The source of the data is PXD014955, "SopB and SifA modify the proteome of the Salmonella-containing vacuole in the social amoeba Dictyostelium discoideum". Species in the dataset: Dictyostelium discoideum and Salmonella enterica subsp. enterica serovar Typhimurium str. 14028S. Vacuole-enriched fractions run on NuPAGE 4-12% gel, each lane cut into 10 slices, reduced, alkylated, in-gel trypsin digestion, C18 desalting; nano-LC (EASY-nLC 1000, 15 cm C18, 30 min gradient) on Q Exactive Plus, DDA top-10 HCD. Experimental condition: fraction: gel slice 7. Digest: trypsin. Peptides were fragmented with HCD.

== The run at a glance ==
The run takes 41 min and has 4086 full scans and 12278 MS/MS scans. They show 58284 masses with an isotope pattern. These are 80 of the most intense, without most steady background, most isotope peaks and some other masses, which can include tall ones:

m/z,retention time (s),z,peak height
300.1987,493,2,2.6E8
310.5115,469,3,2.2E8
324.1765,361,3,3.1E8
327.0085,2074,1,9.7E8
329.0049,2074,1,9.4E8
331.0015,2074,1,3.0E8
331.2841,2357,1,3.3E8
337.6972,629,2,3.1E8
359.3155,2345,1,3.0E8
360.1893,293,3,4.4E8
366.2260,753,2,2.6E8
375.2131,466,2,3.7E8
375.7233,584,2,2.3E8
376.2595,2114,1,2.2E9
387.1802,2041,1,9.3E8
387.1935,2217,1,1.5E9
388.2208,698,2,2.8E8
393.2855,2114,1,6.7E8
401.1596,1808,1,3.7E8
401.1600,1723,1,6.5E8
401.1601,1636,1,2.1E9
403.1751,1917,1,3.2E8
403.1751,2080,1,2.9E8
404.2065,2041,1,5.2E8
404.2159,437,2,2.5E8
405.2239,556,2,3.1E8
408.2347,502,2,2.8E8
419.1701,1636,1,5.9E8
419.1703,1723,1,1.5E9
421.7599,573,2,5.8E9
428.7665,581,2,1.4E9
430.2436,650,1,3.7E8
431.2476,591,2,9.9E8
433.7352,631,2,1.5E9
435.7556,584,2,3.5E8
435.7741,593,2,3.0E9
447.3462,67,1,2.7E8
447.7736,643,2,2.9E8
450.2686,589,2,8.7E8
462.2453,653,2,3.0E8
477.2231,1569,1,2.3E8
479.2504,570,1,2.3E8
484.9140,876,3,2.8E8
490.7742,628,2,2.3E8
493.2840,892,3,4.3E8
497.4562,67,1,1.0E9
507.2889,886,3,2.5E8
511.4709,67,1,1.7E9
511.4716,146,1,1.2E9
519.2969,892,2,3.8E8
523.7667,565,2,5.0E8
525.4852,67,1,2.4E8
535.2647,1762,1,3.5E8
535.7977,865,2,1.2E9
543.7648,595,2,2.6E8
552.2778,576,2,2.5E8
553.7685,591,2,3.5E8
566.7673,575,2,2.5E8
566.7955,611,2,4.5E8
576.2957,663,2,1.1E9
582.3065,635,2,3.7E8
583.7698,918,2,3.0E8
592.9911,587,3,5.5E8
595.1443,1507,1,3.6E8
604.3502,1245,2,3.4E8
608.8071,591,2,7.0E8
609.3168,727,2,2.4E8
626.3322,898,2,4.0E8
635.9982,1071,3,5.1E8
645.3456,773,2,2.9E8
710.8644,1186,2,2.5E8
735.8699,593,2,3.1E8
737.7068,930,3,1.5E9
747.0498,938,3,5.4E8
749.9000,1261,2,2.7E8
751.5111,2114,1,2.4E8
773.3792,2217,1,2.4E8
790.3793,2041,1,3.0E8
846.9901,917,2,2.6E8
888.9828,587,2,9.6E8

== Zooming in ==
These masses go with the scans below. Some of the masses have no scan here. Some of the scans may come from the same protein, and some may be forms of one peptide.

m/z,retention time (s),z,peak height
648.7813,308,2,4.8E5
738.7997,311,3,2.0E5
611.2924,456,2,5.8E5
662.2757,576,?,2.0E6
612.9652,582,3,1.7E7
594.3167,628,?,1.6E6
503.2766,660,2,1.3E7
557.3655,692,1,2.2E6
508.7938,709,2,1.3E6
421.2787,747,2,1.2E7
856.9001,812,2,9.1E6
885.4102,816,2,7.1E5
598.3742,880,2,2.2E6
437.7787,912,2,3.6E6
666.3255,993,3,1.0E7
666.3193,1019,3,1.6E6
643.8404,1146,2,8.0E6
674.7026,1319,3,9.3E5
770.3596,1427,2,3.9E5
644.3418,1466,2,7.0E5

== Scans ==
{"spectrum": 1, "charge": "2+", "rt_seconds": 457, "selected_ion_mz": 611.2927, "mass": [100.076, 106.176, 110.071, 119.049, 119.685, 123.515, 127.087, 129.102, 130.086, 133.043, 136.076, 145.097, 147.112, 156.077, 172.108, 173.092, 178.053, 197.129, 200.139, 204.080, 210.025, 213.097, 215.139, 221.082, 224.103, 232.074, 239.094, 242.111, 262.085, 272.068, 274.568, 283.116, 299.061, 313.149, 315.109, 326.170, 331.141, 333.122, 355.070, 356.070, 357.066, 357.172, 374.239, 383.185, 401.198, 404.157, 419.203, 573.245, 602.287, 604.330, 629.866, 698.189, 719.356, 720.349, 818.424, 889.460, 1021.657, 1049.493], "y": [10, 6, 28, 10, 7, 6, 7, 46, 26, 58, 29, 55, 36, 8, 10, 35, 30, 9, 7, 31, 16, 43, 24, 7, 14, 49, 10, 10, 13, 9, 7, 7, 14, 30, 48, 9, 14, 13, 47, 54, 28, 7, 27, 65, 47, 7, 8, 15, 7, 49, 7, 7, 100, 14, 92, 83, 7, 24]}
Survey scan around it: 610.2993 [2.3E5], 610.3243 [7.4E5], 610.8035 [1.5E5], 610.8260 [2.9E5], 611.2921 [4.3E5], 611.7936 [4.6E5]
Call: ATC[Carbamidomethyl]AVDTENIK
How sure: very strong
Not ruled out: none close
Ion assignments: y1-H2O = 129.102; y1-NH3 = 130.086; Imm-C(cam) = 133.043; a2 = 145.097; y1 = 147.112; b2 = 173.092; C[Carbamidomethyl]A-CO internal = 204.080; C[Carbamidomethyl]A internal = 232.074; TC[Carbamidomethyl] internal = 262.085; b3-H2O = 315.109; C[Carbamidomethyl]AV internal = 331.141; b3 = 333.122; y3 = 374.239; y7-NH3^2+ = 401.198; b4 = 404.157; parent-H2O^2+ = 602.287; y5 = 604.330; y6 = 719.356; y7 = 818.424; y8 = 889.460; y9 = 1049.493

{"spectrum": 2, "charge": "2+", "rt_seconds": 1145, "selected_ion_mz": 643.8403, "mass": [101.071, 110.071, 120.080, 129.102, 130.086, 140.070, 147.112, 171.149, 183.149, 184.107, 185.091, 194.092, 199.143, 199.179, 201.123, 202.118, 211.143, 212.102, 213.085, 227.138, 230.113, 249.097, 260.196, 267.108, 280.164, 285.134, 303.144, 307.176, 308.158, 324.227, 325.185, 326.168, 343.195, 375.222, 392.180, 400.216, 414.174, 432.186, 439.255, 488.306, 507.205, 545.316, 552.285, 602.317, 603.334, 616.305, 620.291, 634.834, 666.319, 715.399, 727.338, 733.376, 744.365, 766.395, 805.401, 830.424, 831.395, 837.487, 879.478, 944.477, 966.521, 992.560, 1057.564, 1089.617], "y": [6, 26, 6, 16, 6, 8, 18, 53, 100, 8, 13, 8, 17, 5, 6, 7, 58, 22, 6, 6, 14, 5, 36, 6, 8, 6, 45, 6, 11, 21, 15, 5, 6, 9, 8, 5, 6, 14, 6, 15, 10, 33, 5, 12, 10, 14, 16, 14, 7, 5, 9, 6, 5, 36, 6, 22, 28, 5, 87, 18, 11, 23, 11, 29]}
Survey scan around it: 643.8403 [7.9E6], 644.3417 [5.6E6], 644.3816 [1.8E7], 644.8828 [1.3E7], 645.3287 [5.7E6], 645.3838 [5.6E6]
Call: QTILSQALEHF
How sure: very strong
Not ruled out: none close
Ion assignments: a1 = 101.071; Imm-H = 110.071; Imm-F = 120.080; a2 = 202.118; b2-H2O = 212.102; b2-NH3 = 213.085; b2 = 230.113; y2-H2O = 285.134; y2 = 303.144; b3-H2O = 325.185; b3-NH3 = 326.168; b3 = 343.195; LSQA internal = 400.216; y3-H2O = 414.174; y3 = 432.186; b4-NH3 = 439.255; y5 = 616.305; parent-H2O^2+ = 634.834; y6-NH3 = 727.338; y6 = 744.365; y7 = 831.395; b8-H2O = 837.487; y8 = 944.477; b9-H2O = 966.521; y9 = 1057.564

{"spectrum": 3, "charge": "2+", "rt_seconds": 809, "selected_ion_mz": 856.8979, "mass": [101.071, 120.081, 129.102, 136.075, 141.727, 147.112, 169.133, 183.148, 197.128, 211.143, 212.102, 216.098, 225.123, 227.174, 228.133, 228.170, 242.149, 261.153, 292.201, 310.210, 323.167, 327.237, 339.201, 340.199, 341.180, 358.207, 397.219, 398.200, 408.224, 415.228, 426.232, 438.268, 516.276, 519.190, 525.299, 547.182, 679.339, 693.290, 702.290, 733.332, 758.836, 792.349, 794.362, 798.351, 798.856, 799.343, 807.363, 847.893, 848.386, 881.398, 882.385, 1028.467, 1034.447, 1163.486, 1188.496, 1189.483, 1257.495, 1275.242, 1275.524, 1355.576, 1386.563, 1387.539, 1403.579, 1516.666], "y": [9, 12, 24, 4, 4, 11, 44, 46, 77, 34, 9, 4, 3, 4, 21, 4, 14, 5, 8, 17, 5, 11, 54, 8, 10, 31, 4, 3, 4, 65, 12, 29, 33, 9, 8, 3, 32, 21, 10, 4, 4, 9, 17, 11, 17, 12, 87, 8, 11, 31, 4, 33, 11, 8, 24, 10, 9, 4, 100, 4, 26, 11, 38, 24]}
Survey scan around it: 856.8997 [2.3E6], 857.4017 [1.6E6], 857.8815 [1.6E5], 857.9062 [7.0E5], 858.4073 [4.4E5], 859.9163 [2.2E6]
Call: VPLQSC[Carbamidomethyl]FSDYTGPNK
How sure: very strong
Not ruled out: none close
Ion assignments: Imm-Q = 101.071; Imm-F = 120.081; y1-H2O = 129.102; Imm-Y = 136.075; y1 = 147.112; a2 = 169.133; PL-CO internal = 183.148; b2 = 197.128; PL internal = 211.143; PN internal = 212.102; QS internal = 216.098; LQ internal = 242.149; y2 = 261.153; b3-H2O = 292.201; b3 = 310.210; PLQ internal = 339.201; y3-H2O = 340.199; y3-NH3 = 341.180; y3 = 358.207; y4-H2O = 397.219; y4-NH3 = 398.200; y4 = 415.228; PLQS internal = 426.232; b4 = 438.268; y5 = 516.276; b5 = 525.299; y6 = 679.339; y12-H2O^2+ = 693.290; y12^2+ = 702.290; PLQSC[Carbamidomethyl]F internal = 733.332; y13^2+ = 758.836; y7 = 794.362; y14-H2O^2+ = 798.351; y14-NH3^2+ = 798.856; y14^2+ = 807.363; parent-H2O^2+ = 847.893; parent-NH3^2+ = 848.386; y8 = 881.398; y9 = 1028.467; b9 = 1034.447; y10 = 1188.496; y11 = 1275.524; b12 = 1355.576; y12-NH3 = 1386.563; y12 = 1403.579; y13 = 1516.666

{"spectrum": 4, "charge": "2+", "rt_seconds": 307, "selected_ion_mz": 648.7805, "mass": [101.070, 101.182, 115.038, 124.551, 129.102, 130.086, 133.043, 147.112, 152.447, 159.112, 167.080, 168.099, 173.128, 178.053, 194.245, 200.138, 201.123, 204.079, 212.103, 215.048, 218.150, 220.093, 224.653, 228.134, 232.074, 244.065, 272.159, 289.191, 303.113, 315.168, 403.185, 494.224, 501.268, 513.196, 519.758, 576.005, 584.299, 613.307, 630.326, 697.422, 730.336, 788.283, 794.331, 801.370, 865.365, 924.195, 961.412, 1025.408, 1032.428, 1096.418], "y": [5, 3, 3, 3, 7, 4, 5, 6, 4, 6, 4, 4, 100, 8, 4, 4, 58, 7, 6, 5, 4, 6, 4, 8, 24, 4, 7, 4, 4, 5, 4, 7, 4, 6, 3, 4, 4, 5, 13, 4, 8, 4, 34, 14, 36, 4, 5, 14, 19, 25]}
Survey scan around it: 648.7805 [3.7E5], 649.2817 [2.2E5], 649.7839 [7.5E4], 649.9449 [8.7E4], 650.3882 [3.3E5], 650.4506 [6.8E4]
Call: SIAC[Carbamidomethyl]AGNEM[Oxidation]Q[Deamidated]AK
How sure: strong
Not ruled out: none close
Ion assignments: y1-H2O = 129.102; y1-NH3 = 130.086; Imm-C(cam) = 133.043; y1 = 147.112; a2 = 173.128; y2-H2O = 200.138; b2 = 201.123; AC[Carbamidomethyl]-CO internal = 204.079; y2 = 218.150; AC[Carbamidomethyl] internal = 232.074; b3 = 272.159; AC[Carbamidomethyl]A internal = 303.113; y4 = 494.224; y9^2+ = 513.196; y7-CH4SO = 730.336; y7 = 794.331; y8-CH4SO = 801.370; y8 = 865.365; y9 = 1025.408

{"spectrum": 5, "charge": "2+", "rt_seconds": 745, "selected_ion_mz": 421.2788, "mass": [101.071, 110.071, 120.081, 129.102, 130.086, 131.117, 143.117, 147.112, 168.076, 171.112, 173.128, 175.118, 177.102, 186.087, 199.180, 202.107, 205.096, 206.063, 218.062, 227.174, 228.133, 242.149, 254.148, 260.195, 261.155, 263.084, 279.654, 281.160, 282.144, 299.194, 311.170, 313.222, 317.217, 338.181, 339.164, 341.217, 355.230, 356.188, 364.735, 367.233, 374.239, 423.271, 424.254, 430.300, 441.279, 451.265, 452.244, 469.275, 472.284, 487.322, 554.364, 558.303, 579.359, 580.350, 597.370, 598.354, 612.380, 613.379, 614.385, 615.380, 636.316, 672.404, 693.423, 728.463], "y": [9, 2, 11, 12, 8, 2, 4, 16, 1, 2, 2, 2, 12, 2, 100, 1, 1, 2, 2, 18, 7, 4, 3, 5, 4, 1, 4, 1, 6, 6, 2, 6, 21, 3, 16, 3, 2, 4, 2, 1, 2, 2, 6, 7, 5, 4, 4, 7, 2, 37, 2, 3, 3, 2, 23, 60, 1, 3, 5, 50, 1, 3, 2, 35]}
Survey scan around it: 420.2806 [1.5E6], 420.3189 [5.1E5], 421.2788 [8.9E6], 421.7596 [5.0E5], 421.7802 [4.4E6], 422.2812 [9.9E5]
Call: LLQGLGLK
How sure: very strong
Not ruled out: none close
Ion assignments: Imm-Q = 101.071; y1-H2O = 129.102; y1-NH3 = 130.086; GL-CO internal = 143.117; y1 = 147.112; GL internal = 171.112; QG internal = 186.087; a2 = 199.180; b2 = 227.174; GLG internal = 228.133; LQ internal = 242.149; y2 = 260.195; y3 = 317.217; GLGL internal = 341.217; b3 = 355.230; QGLG internal = 356.188; y7^2+ = 364.735; y4 = 430.300; y5 = 487.322; y6-NH3 = 598.354; y6 = 615.380; y7 = 728.463

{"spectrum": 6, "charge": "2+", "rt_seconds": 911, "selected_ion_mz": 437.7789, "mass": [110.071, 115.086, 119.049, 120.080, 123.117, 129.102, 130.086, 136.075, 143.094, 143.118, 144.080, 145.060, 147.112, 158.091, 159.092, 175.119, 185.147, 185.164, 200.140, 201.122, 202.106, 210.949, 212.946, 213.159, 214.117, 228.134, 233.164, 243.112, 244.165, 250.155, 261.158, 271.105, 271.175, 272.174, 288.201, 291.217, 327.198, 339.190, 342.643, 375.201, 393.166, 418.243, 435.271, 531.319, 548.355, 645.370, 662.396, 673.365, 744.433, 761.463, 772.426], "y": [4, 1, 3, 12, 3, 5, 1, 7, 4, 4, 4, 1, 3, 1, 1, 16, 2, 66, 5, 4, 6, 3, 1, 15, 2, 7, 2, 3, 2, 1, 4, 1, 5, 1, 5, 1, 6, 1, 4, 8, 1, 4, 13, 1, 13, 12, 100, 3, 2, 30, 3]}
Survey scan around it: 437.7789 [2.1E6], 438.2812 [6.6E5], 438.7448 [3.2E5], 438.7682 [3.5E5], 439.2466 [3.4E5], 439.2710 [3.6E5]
Call: IVNLFLR
How sure: weak
Not ruled out: LVNLFLR (weak)
Ion assignments for the first candidate: Imm-F = 120.080; y1-NH3 = 158.091; y1 = 175.119; a2 = 185.164; NL-CO internal = 200.140; b2 = 213.159; VN internal = 214.117; NL internal = 228.134; LF-CO internal = 233.164; LF internal = 261.158; y2-NH3 = 271.175; y2 = 288.201; b3 = 327.198; NLF internal = 375.201; y3-NH3 = 418.243; y3 = 435.271; y4-NH3 = 531.319; y4 = 548.355; y5-NH3 = 645.370; y5 = 662.396; y6-NH3 = 744.433; y6 = 761.463

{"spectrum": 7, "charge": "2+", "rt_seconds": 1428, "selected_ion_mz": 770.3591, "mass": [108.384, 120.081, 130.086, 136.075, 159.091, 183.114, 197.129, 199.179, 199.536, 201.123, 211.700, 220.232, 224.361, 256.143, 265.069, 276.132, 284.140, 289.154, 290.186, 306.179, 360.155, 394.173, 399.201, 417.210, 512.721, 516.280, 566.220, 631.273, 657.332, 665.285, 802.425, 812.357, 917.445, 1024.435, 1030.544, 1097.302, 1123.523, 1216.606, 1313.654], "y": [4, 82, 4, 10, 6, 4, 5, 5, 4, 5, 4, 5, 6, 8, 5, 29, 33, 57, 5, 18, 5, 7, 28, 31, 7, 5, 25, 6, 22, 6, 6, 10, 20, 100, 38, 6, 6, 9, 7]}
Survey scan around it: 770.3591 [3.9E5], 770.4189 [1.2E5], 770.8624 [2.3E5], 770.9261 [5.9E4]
Call: [Formyl]-IFQVPDFVGDSC[Carbamidomethyl]K
How sure: moderate
Not ruled out: none close
Ion assignments: Imm-F = 120.081; y1-NH3 = 130.086; VP internal = 197.129; FQ internal = 276.132; b2 = 289.154; PDF internal = 360.155; y3 = 394.173; b3-H2O = 399.201; b3 = 417.210; y9^2+ = 512.721; b4 = 516.280; y5 = 566.220; PDFVGD internal = 631.273; y6 = 665.285; y7 = 812.357; y9 = 1024.435

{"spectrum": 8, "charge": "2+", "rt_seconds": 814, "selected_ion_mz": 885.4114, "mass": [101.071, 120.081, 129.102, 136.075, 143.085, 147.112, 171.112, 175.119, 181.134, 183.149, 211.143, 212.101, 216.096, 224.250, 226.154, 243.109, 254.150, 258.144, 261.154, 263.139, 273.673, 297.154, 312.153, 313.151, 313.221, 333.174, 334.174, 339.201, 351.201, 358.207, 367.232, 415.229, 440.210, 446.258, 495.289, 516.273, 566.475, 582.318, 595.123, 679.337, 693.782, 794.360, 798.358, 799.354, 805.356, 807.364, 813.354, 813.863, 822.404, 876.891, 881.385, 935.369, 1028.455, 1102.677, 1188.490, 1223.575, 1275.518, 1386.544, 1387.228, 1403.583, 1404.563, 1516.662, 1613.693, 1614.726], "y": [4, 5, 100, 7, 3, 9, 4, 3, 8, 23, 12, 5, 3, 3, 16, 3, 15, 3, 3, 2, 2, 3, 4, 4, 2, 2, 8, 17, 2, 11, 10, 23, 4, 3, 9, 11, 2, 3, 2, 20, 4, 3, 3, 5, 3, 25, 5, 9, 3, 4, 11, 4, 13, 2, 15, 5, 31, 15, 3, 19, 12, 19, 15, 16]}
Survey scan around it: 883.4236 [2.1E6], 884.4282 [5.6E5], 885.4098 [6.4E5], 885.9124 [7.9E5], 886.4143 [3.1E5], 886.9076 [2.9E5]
Relative to scan 3, the neutral mass is about 57.03 Da heavier. The peaks in common include that scan's y7, y8, y9, y10, y11, y12, y13 and y14^2+. Shifted by that mass: that scan's b2 to 254.150, b3 to 367.232, b4 to 495.289, b5 to 582.318.
Call: [Carbamidomethyl]-VPLQSC[Carbamidomethyl]FSDYTGPNK
How sure: moderate
Not ruled out: none close
Ion assignments: Imm-Q = 101.071; Imm-F = 120.081; a1 = 129.102; Imm-Y = 136.075; y1 = 147.112; PL-CO internal = 183.149; PL internal = 211.143; PN internal = 212.101; QS internal = 216.096; a2 = 226.154; b2 = 254.150; y2 = 261.154; PLQ internal = 339.201; y3 = 358.207; b3 = 367.232; y4 = 415.229; b4 = 495.289; y5 = 516.273; b5 = 582.318; y6 = 679.337; y12-NH3^2+ = 693.782; y7 = 794.360; y14-H2O^2+ = 798.358; y14^2+ = 807.364; parent-NH3^2+ = 876.891; y8 = 881.385; y9 = 1028.455; y10 = 1188.490; y11 = 1275.518; y12-NH3 = 1386.544; y12 = 1403.583; y13 = 1516.662; y14 = 1613.693

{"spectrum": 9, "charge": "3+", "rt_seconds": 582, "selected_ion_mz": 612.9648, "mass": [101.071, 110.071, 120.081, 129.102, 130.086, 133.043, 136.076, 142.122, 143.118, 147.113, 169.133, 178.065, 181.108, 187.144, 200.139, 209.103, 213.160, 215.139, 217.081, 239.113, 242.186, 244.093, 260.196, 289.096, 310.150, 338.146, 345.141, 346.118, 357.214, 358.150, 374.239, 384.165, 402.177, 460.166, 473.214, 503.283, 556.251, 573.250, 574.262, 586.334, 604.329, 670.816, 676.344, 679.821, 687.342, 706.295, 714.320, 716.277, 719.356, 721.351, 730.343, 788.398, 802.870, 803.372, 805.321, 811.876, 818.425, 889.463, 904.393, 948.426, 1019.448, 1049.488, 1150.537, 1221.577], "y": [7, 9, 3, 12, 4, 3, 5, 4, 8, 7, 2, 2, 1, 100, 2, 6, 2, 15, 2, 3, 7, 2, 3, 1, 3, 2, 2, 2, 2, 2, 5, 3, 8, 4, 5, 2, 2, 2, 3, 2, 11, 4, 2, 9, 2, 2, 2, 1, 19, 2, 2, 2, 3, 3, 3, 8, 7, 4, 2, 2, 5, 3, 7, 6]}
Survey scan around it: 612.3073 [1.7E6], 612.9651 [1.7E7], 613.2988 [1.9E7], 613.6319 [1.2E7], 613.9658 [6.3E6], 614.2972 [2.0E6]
Compared with scan 1, this peptide measures about 615.30 Da heavier. Recurring here: that scan's y1, y3, y5, y6, y7, y8 and y9. Moved by the same mass: scan 1's b2 to 788.398 (b7 here), b3 to 948.426 (b8 here).
Call: TIYTHATC[Carbamidomethyl]AVDTENIK
How sure: very strong
Not ruled out: none close
Ion assignments: Imm-H = 110.071; y1-H2O = 129.102; y1-NH3 = 130.086; Imm-C(cam) = 133.043; Imm-Y = 136.076; y1 = 147.113; HA-CO internal = 181.108; a2 = 187.144; HA internal = 209.103; b2 = 215.139; DT internal = 217.081; TH internal = 239.113; y2-H2O = 242.186; EN internal = 244.093; y2 = 260.196; THA internal = 310.150; TEN internal = 345.141; y3-NH3 = 357.214; y3 = 374.239; YTH-H2O internal = 384.165; YTH internal = 402.177; DTEN internal = 460.166; YTHA internal = 473.214; y4 = 503.283; y5 = 604.329; y12-H2O^2+ = 670.816; y12^2+ = 679.821; b6 = 687.342; y6 = 719.356; y13^2+ = 730.343; b7 = 788.398; y14-H2O^2+ = 802.870; y14-H2O^2+ iso1 = 803.372; y14^2+ = 811.876; y7 = 818.425; y8 = 889.463; b8 = 948.426; y9 = 1049.488; y10 = 1150.537; y11 = 1221.577

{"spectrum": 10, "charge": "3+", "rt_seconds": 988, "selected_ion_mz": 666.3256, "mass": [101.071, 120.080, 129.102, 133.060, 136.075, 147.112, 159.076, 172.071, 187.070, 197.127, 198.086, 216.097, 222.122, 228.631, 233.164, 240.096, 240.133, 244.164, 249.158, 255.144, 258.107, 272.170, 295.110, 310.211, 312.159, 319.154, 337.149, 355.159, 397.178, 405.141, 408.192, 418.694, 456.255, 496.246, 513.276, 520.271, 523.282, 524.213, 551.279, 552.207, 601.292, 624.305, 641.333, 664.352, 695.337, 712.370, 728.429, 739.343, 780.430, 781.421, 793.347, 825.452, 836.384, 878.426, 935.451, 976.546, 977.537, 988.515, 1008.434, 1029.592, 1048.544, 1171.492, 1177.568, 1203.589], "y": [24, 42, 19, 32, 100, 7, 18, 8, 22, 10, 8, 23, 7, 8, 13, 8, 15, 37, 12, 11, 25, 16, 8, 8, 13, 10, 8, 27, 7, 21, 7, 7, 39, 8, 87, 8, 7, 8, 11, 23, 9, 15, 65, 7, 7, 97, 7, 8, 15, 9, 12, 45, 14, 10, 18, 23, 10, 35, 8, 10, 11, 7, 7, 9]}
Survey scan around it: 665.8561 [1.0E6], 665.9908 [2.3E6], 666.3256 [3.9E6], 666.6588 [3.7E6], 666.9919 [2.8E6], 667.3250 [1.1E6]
Call: DAAM[Oxidation]FIQSQYLAQGPSPR via the M+1 peak
How sure: very strong
Not ruled out: none close
Ion assignments: Imm-Q = 101.071; Imm-F = 120.080; Imm-Y = 136.075; a2 = 159.076; b2 = 187.070; QS-H2O internal = 198.086; QS internal = 216.097; y4^2+ = 228.631; b3-H2O = 240.096; y2-NH3 = 255.144; b3 = 258.107; y2 = 272.170; M[Oxidation]F internal = 295.110; b4 = 405.141; M[Oxidation]FI internal = 408.192; y4 = 456.255; y5-NH3 = 496.246; y5 = 513.276; a5 = 524.213; b5 = 552.207; b6-CH4SO = 601.292; y6-NH3 = 624.305; y6 = 641.333; y7-NH3 = 695.337; y7 = 712.370; b7 = 793.347; y8 = 825.452; y9 = 988.515; b9 = 1008.434; b10 = 1171.492

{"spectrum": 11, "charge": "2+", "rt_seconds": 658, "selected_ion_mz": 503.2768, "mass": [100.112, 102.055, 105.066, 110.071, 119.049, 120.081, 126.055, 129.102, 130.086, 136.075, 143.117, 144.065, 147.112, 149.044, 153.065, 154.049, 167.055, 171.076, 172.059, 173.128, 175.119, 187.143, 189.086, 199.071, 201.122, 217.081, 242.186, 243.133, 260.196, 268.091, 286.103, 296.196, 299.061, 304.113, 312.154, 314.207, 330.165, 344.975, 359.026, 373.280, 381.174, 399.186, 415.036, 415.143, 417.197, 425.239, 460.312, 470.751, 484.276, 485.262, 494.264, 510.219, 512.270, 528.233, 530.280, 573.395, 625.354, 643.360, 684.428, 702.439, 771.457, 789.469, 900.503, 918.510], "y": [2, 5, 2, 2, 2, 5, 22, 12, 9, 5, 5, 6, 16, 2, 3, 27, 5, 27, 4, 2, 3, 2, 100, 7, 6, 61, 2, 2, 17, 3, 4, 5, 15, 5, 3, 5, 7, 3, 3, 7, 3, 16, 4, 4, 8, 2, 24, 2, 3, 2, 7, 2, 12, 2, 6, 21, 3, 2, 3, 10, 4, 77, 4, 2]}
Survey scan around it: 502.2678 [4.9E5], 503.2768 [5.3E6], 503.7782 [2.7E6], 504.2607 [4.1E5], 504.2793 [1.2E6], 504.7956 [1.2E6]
Call: SESEISLLK
How sure: very strong
Not ruled out: none close
Ion assignments: Imm-E = 102.055; y1-H2O = 129.102; y1-NH3 = 130.086; y1 = 147.112; IS-CO internal = 173.128; a2 = 189.086; b2-H2O = 199.071; IS internal = 201.122; b2 = 217.081; y2-H2O = 242.186; EI internal = 243.133; y2 = 260.196; b3-H2O = 286.103; ISL-H2O internal = 296.196; b3 = 304.113; SEI-H2O internal = 312.154; ISL internal = 314.207; SEI internal = 330.165; y3 = 373.280; b4-H2O = 415.143; SEIS internal = 417.197; y4 = 460.312; b5-H2O = 528.233; y5 = 573.395; y6-H2O = 684.428; y6 = 702.439; y7-H2O = 771.457; y7 = 789.469; y8-H2O = 900.503; y8 = 918.510

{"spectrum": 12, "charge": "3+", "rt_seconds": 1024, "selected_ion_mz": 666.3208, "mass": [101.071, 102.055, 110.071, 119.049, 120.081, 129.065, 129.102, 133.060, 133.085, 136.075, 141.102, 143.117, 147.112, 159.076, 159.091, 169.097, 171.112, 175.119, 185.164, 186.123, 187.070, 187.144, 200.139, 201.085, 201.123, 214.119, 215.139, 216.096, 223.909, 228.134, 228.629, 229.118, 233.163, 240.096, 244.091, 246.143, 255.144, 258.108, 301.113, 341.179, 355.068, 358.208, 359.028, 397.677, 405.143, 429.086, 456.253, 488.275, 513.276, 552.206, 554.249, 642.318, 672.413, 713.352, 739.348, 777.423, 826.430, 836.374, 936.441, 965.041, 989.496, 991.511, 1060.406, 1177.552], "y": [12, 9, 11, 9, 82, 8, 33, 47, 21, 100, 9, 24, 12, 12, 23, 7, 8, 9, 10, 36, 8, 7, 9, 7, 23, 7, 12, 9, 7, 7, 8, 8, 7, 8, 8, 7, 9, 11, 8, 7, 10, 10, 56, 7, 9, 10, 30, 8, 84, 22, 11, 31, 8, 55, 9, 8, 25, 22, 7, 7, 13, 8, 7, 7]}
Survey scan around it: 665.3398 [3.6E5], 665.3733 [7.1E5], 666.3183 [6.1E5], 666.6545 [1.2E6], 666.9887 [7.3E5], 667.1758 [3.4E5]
Call: DAAM[Oxidation]FIQSQYLAQ[Deamidated]GPSPR
How sure: very strong
Not ruled out: none close
Ion assignments: Imm-Q = 101.071; Imm-F = 120.081; Imm-Y = 136.075; a2 = 159.076; y1 = 175.119; b2 = 187.070; AQ[Deamidated] internal = 201.085; QS internal = 216.096; y4^2+ = 228.629; b3-H2O = 240.096; y2-NH3 = 255.144; b3 = 258.108; b4 = 405.143; y4 = 456.253; y5 = 513.276; b5 = 552.206; y6 = 642.318; y7 = 713.352; y8 = 826.430; y9 = 989.496

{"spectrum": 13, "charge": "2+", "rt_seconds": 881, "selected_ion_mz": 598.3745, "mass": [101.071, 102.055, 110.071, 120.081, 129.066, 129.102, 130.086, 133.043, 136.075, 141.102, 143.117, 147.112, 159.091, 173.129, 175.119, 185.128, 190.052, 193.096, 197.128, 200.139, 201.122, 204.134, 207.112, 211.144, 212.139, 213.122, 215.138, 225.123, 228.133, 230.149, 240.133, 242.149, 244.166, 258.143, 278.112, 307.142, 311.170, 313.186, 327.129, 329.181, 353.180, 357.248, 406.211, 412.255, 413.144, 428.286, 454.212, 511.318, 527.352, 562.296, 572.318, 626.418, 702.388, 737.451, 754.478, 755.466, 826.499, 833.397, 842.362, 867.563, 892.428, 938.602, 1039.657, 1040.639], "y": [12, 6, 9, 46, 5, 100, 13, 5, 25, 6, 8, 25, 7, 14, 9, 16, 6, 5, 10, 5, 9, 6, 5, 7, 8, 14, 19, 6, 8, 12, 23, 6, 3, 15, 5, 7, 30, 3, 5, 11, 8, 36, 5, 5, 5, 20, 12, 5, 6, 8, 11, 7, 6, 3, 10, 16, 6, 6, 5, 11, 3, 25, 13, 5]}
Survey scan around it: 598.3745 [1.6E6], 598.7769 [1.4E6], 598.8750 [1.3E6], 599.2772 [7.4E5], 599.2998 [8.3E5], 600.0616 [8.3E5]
Call: [Carbamidomethyl]-VTALQVVAPLK
How sure: strong
Not ruled out: none close
Ion assignments: Imm-Q = 101.071; a1 = 129.102; y1-NH3 = 130.086; y1 = 147.112; AL internal = 185.128; QV-CO internal = 200.139; PL internal = 211.144; QV internal = 228.133; a2 = 230.149; b2-H2O = 240.133; LQ internal = 242.149; b2 = 258.143; b3-H2O = 311.170; ALQ internal = 313.186; b3 = 329.181; y3 = 357.248; ALQV internal = 412.255; y4 = 428.286; y10-H2O^2+ = 511.318; y5 = 527.352; y6 = 626.418; y7-NH3 = 737.451; y7 = 754.478; y8 = 867.563; y9 = 938.602; y10 = 1039.657

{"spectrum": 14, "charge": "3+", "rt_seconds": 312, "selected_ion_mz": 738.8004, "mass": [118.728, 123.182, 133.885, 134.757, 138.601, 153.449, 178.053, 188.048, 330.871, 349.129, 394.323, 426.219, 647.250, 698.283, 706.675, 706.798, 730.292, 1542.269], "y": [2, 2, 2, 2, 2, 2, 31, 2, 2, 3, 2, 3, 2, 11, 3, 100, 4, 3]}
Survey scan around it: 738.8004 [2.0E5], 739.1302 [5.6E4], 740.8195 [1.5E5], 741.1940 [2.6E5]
Call: unidentified

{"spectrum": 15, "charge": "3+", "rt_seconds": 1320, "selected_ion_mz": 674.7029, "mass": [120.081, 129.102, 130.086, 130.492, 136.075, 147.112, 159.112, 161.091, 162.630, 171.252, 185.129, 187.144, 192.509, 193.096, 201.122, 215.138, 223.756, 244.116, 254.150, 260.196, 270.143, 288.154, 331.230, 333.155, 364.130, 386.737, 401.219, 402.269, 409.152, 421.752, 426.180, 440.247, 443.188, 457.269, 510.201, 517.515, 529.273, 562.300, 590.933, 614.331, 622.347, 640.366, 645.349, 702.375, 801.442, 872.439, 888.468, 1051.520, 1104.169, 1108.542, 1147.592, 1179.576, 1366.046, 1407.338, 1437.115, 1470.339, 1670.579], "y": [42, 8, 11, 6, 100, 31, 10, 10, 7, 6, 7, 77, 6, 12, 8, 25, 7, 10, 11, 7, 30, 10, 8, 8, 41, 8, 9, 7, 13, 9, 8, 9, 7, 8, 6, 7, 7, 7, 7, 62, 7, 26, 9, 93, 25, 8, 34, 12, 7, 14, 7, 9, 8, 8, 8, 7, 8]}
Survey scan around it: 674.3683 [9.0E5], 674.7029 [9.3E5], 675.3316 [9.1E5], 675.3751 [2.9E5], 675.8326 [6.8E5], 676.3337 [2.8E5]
Call: TSVVASIIAAGYSVGQDAAIK via the M+1 peak
How sure: very strong
Not ruled out: none close
Ion assignments: y1-H2O = 129.102; y1-NH3 = 130.086; Imm-Y = 136.075; y1 = 147.112; a2 = 161.091; IA internal = 185.129; SI internal = 201.122; y2 = 260.196; b3-H2O = 270.143; b3 = 288.154; y3 = 331.230; y8^2+ = 401.219; y4 = 402.269; b5-H2O = 440.247; b7-H2O = 640.366; y6 = 645.349; y7 = 702.375; y8 = 801.442; y9 = 888.468; y10 = 1051.520; y11 = 1108.542; y12 = 1179.576

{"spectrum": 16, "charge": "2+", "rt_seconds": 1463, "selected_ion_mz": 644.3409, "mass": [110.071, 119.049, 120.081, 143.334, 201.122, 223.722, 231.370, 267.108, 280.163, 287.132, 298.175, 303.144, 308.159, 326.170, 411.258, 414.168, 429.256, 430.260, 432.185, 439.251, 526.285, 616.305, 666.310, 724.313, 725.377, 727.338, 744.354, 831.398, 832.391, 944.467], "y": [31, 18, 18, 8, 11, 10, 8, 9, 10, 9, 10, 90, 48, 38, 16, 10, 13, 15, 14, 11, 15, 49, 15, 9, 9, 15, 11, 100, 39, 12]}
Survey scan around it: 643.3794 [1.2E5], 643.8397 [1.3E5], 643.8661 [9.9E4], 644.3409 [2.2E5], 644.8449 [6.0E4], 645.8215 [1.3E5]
Call: QTILSQALEHF via the M+1 peak
How sure: very strong
Not ruled out: none close
Ion assignments: Imm-H = 110.071; Imm-F = 120.081; LS internal = 201.122; EH internal = 267.108; SQA internal = 287.132; y2 = 303.144; b3-NH3 = 326.170; y3-H2O = 414.168; y3 = 432.185; b4-NH3 = 439.251; b5-NH3 = 526.285; y5 = 616.305; b7-NH3 = 725.377; y6-NH3 = 727.338; y6 = 744.354; y7 = 831.398; y8 = 944.467

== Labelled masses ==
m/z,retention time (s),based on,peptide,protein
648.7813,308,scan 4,SIAC[Carbamidomethyl]AGNEM[Oxidation]Q[Deamidated]AK,mvpA
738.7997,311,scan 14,no label,-
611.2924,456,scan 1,ATC[Carbamidomethyl]AVDTENIK,gpaD
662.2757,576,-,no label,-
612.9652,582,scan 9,TIYTHATC[Carbamidomethyl]AVDTENIK,gpaD
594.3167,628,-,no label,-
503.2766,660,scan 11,SESEISLLK,mvpA
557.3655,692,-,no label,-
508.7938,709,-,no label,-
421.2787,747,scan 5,LLQGLGLK,mvpA
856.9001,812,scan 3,VPLQSC[Carbamidomethyl]FSDYTGPNK,gpaD
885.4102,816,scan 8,[Carbamidomethyl]-VPLQSC[Carbamidomethyl]FSDYTGPNK (uncertain),"gpaD, if the peptide is right"
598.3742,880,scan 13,[Carbamidomethyl]-VTALQVVAPLK,mvpA
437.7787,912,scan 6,IVNLFLR (I or L uncertain),RNA-binding region RNP-1 domain-containing protein (Q54F26)
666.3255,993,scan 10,DAAM[Oxidation]FIQSQYLAQGPSPR via the M+1 peak,gpaD
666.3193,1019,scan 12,DAAM[Oxidation]FIQSQYLAQ[Deamidated]GPSPR,gpaD
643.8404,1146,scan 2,QTILSQALEHF,gpaD
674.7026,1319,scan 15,TSVVASIIAAGYSVGQDAAIK via the M+1 peak,RNA-binding region RNP-1 domain-containing protein (Q54F26)
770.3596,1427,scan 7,[Formyl]-IFQVPDFVGDSC[Carbamidomethyl]K (uncertain),"mvpA, if the peptide is right"
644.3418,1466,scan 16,QTILSQALEHF via the M+1 peak,gpaD

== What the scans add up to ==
- Scans 1, 2, 3, 9, 10, 12 and 16: 5 peptides of Guanine nucleotide-binding protein alpha-4 subunit (gpaD, P34042). These scans cover residues 277-291, 294-327 and 335-345 of its 345 residues. Scan 8 may belong here too.
- Scans 4, 5, 11 and 13: 4 peptides of Major vault protein alpha (mvpA, P34118). These scans cover residues 109-119, 729-737 and 783-802 of its 843 residues. Scan 7 may belong here too.
- Scans 6 and 15: 2 peptides of RNA-binding region RNP-1 domain-containing protein (DDB_G0291155, Q54F26). These scans cover residues 31-37 and 133-153 of its 311 residues.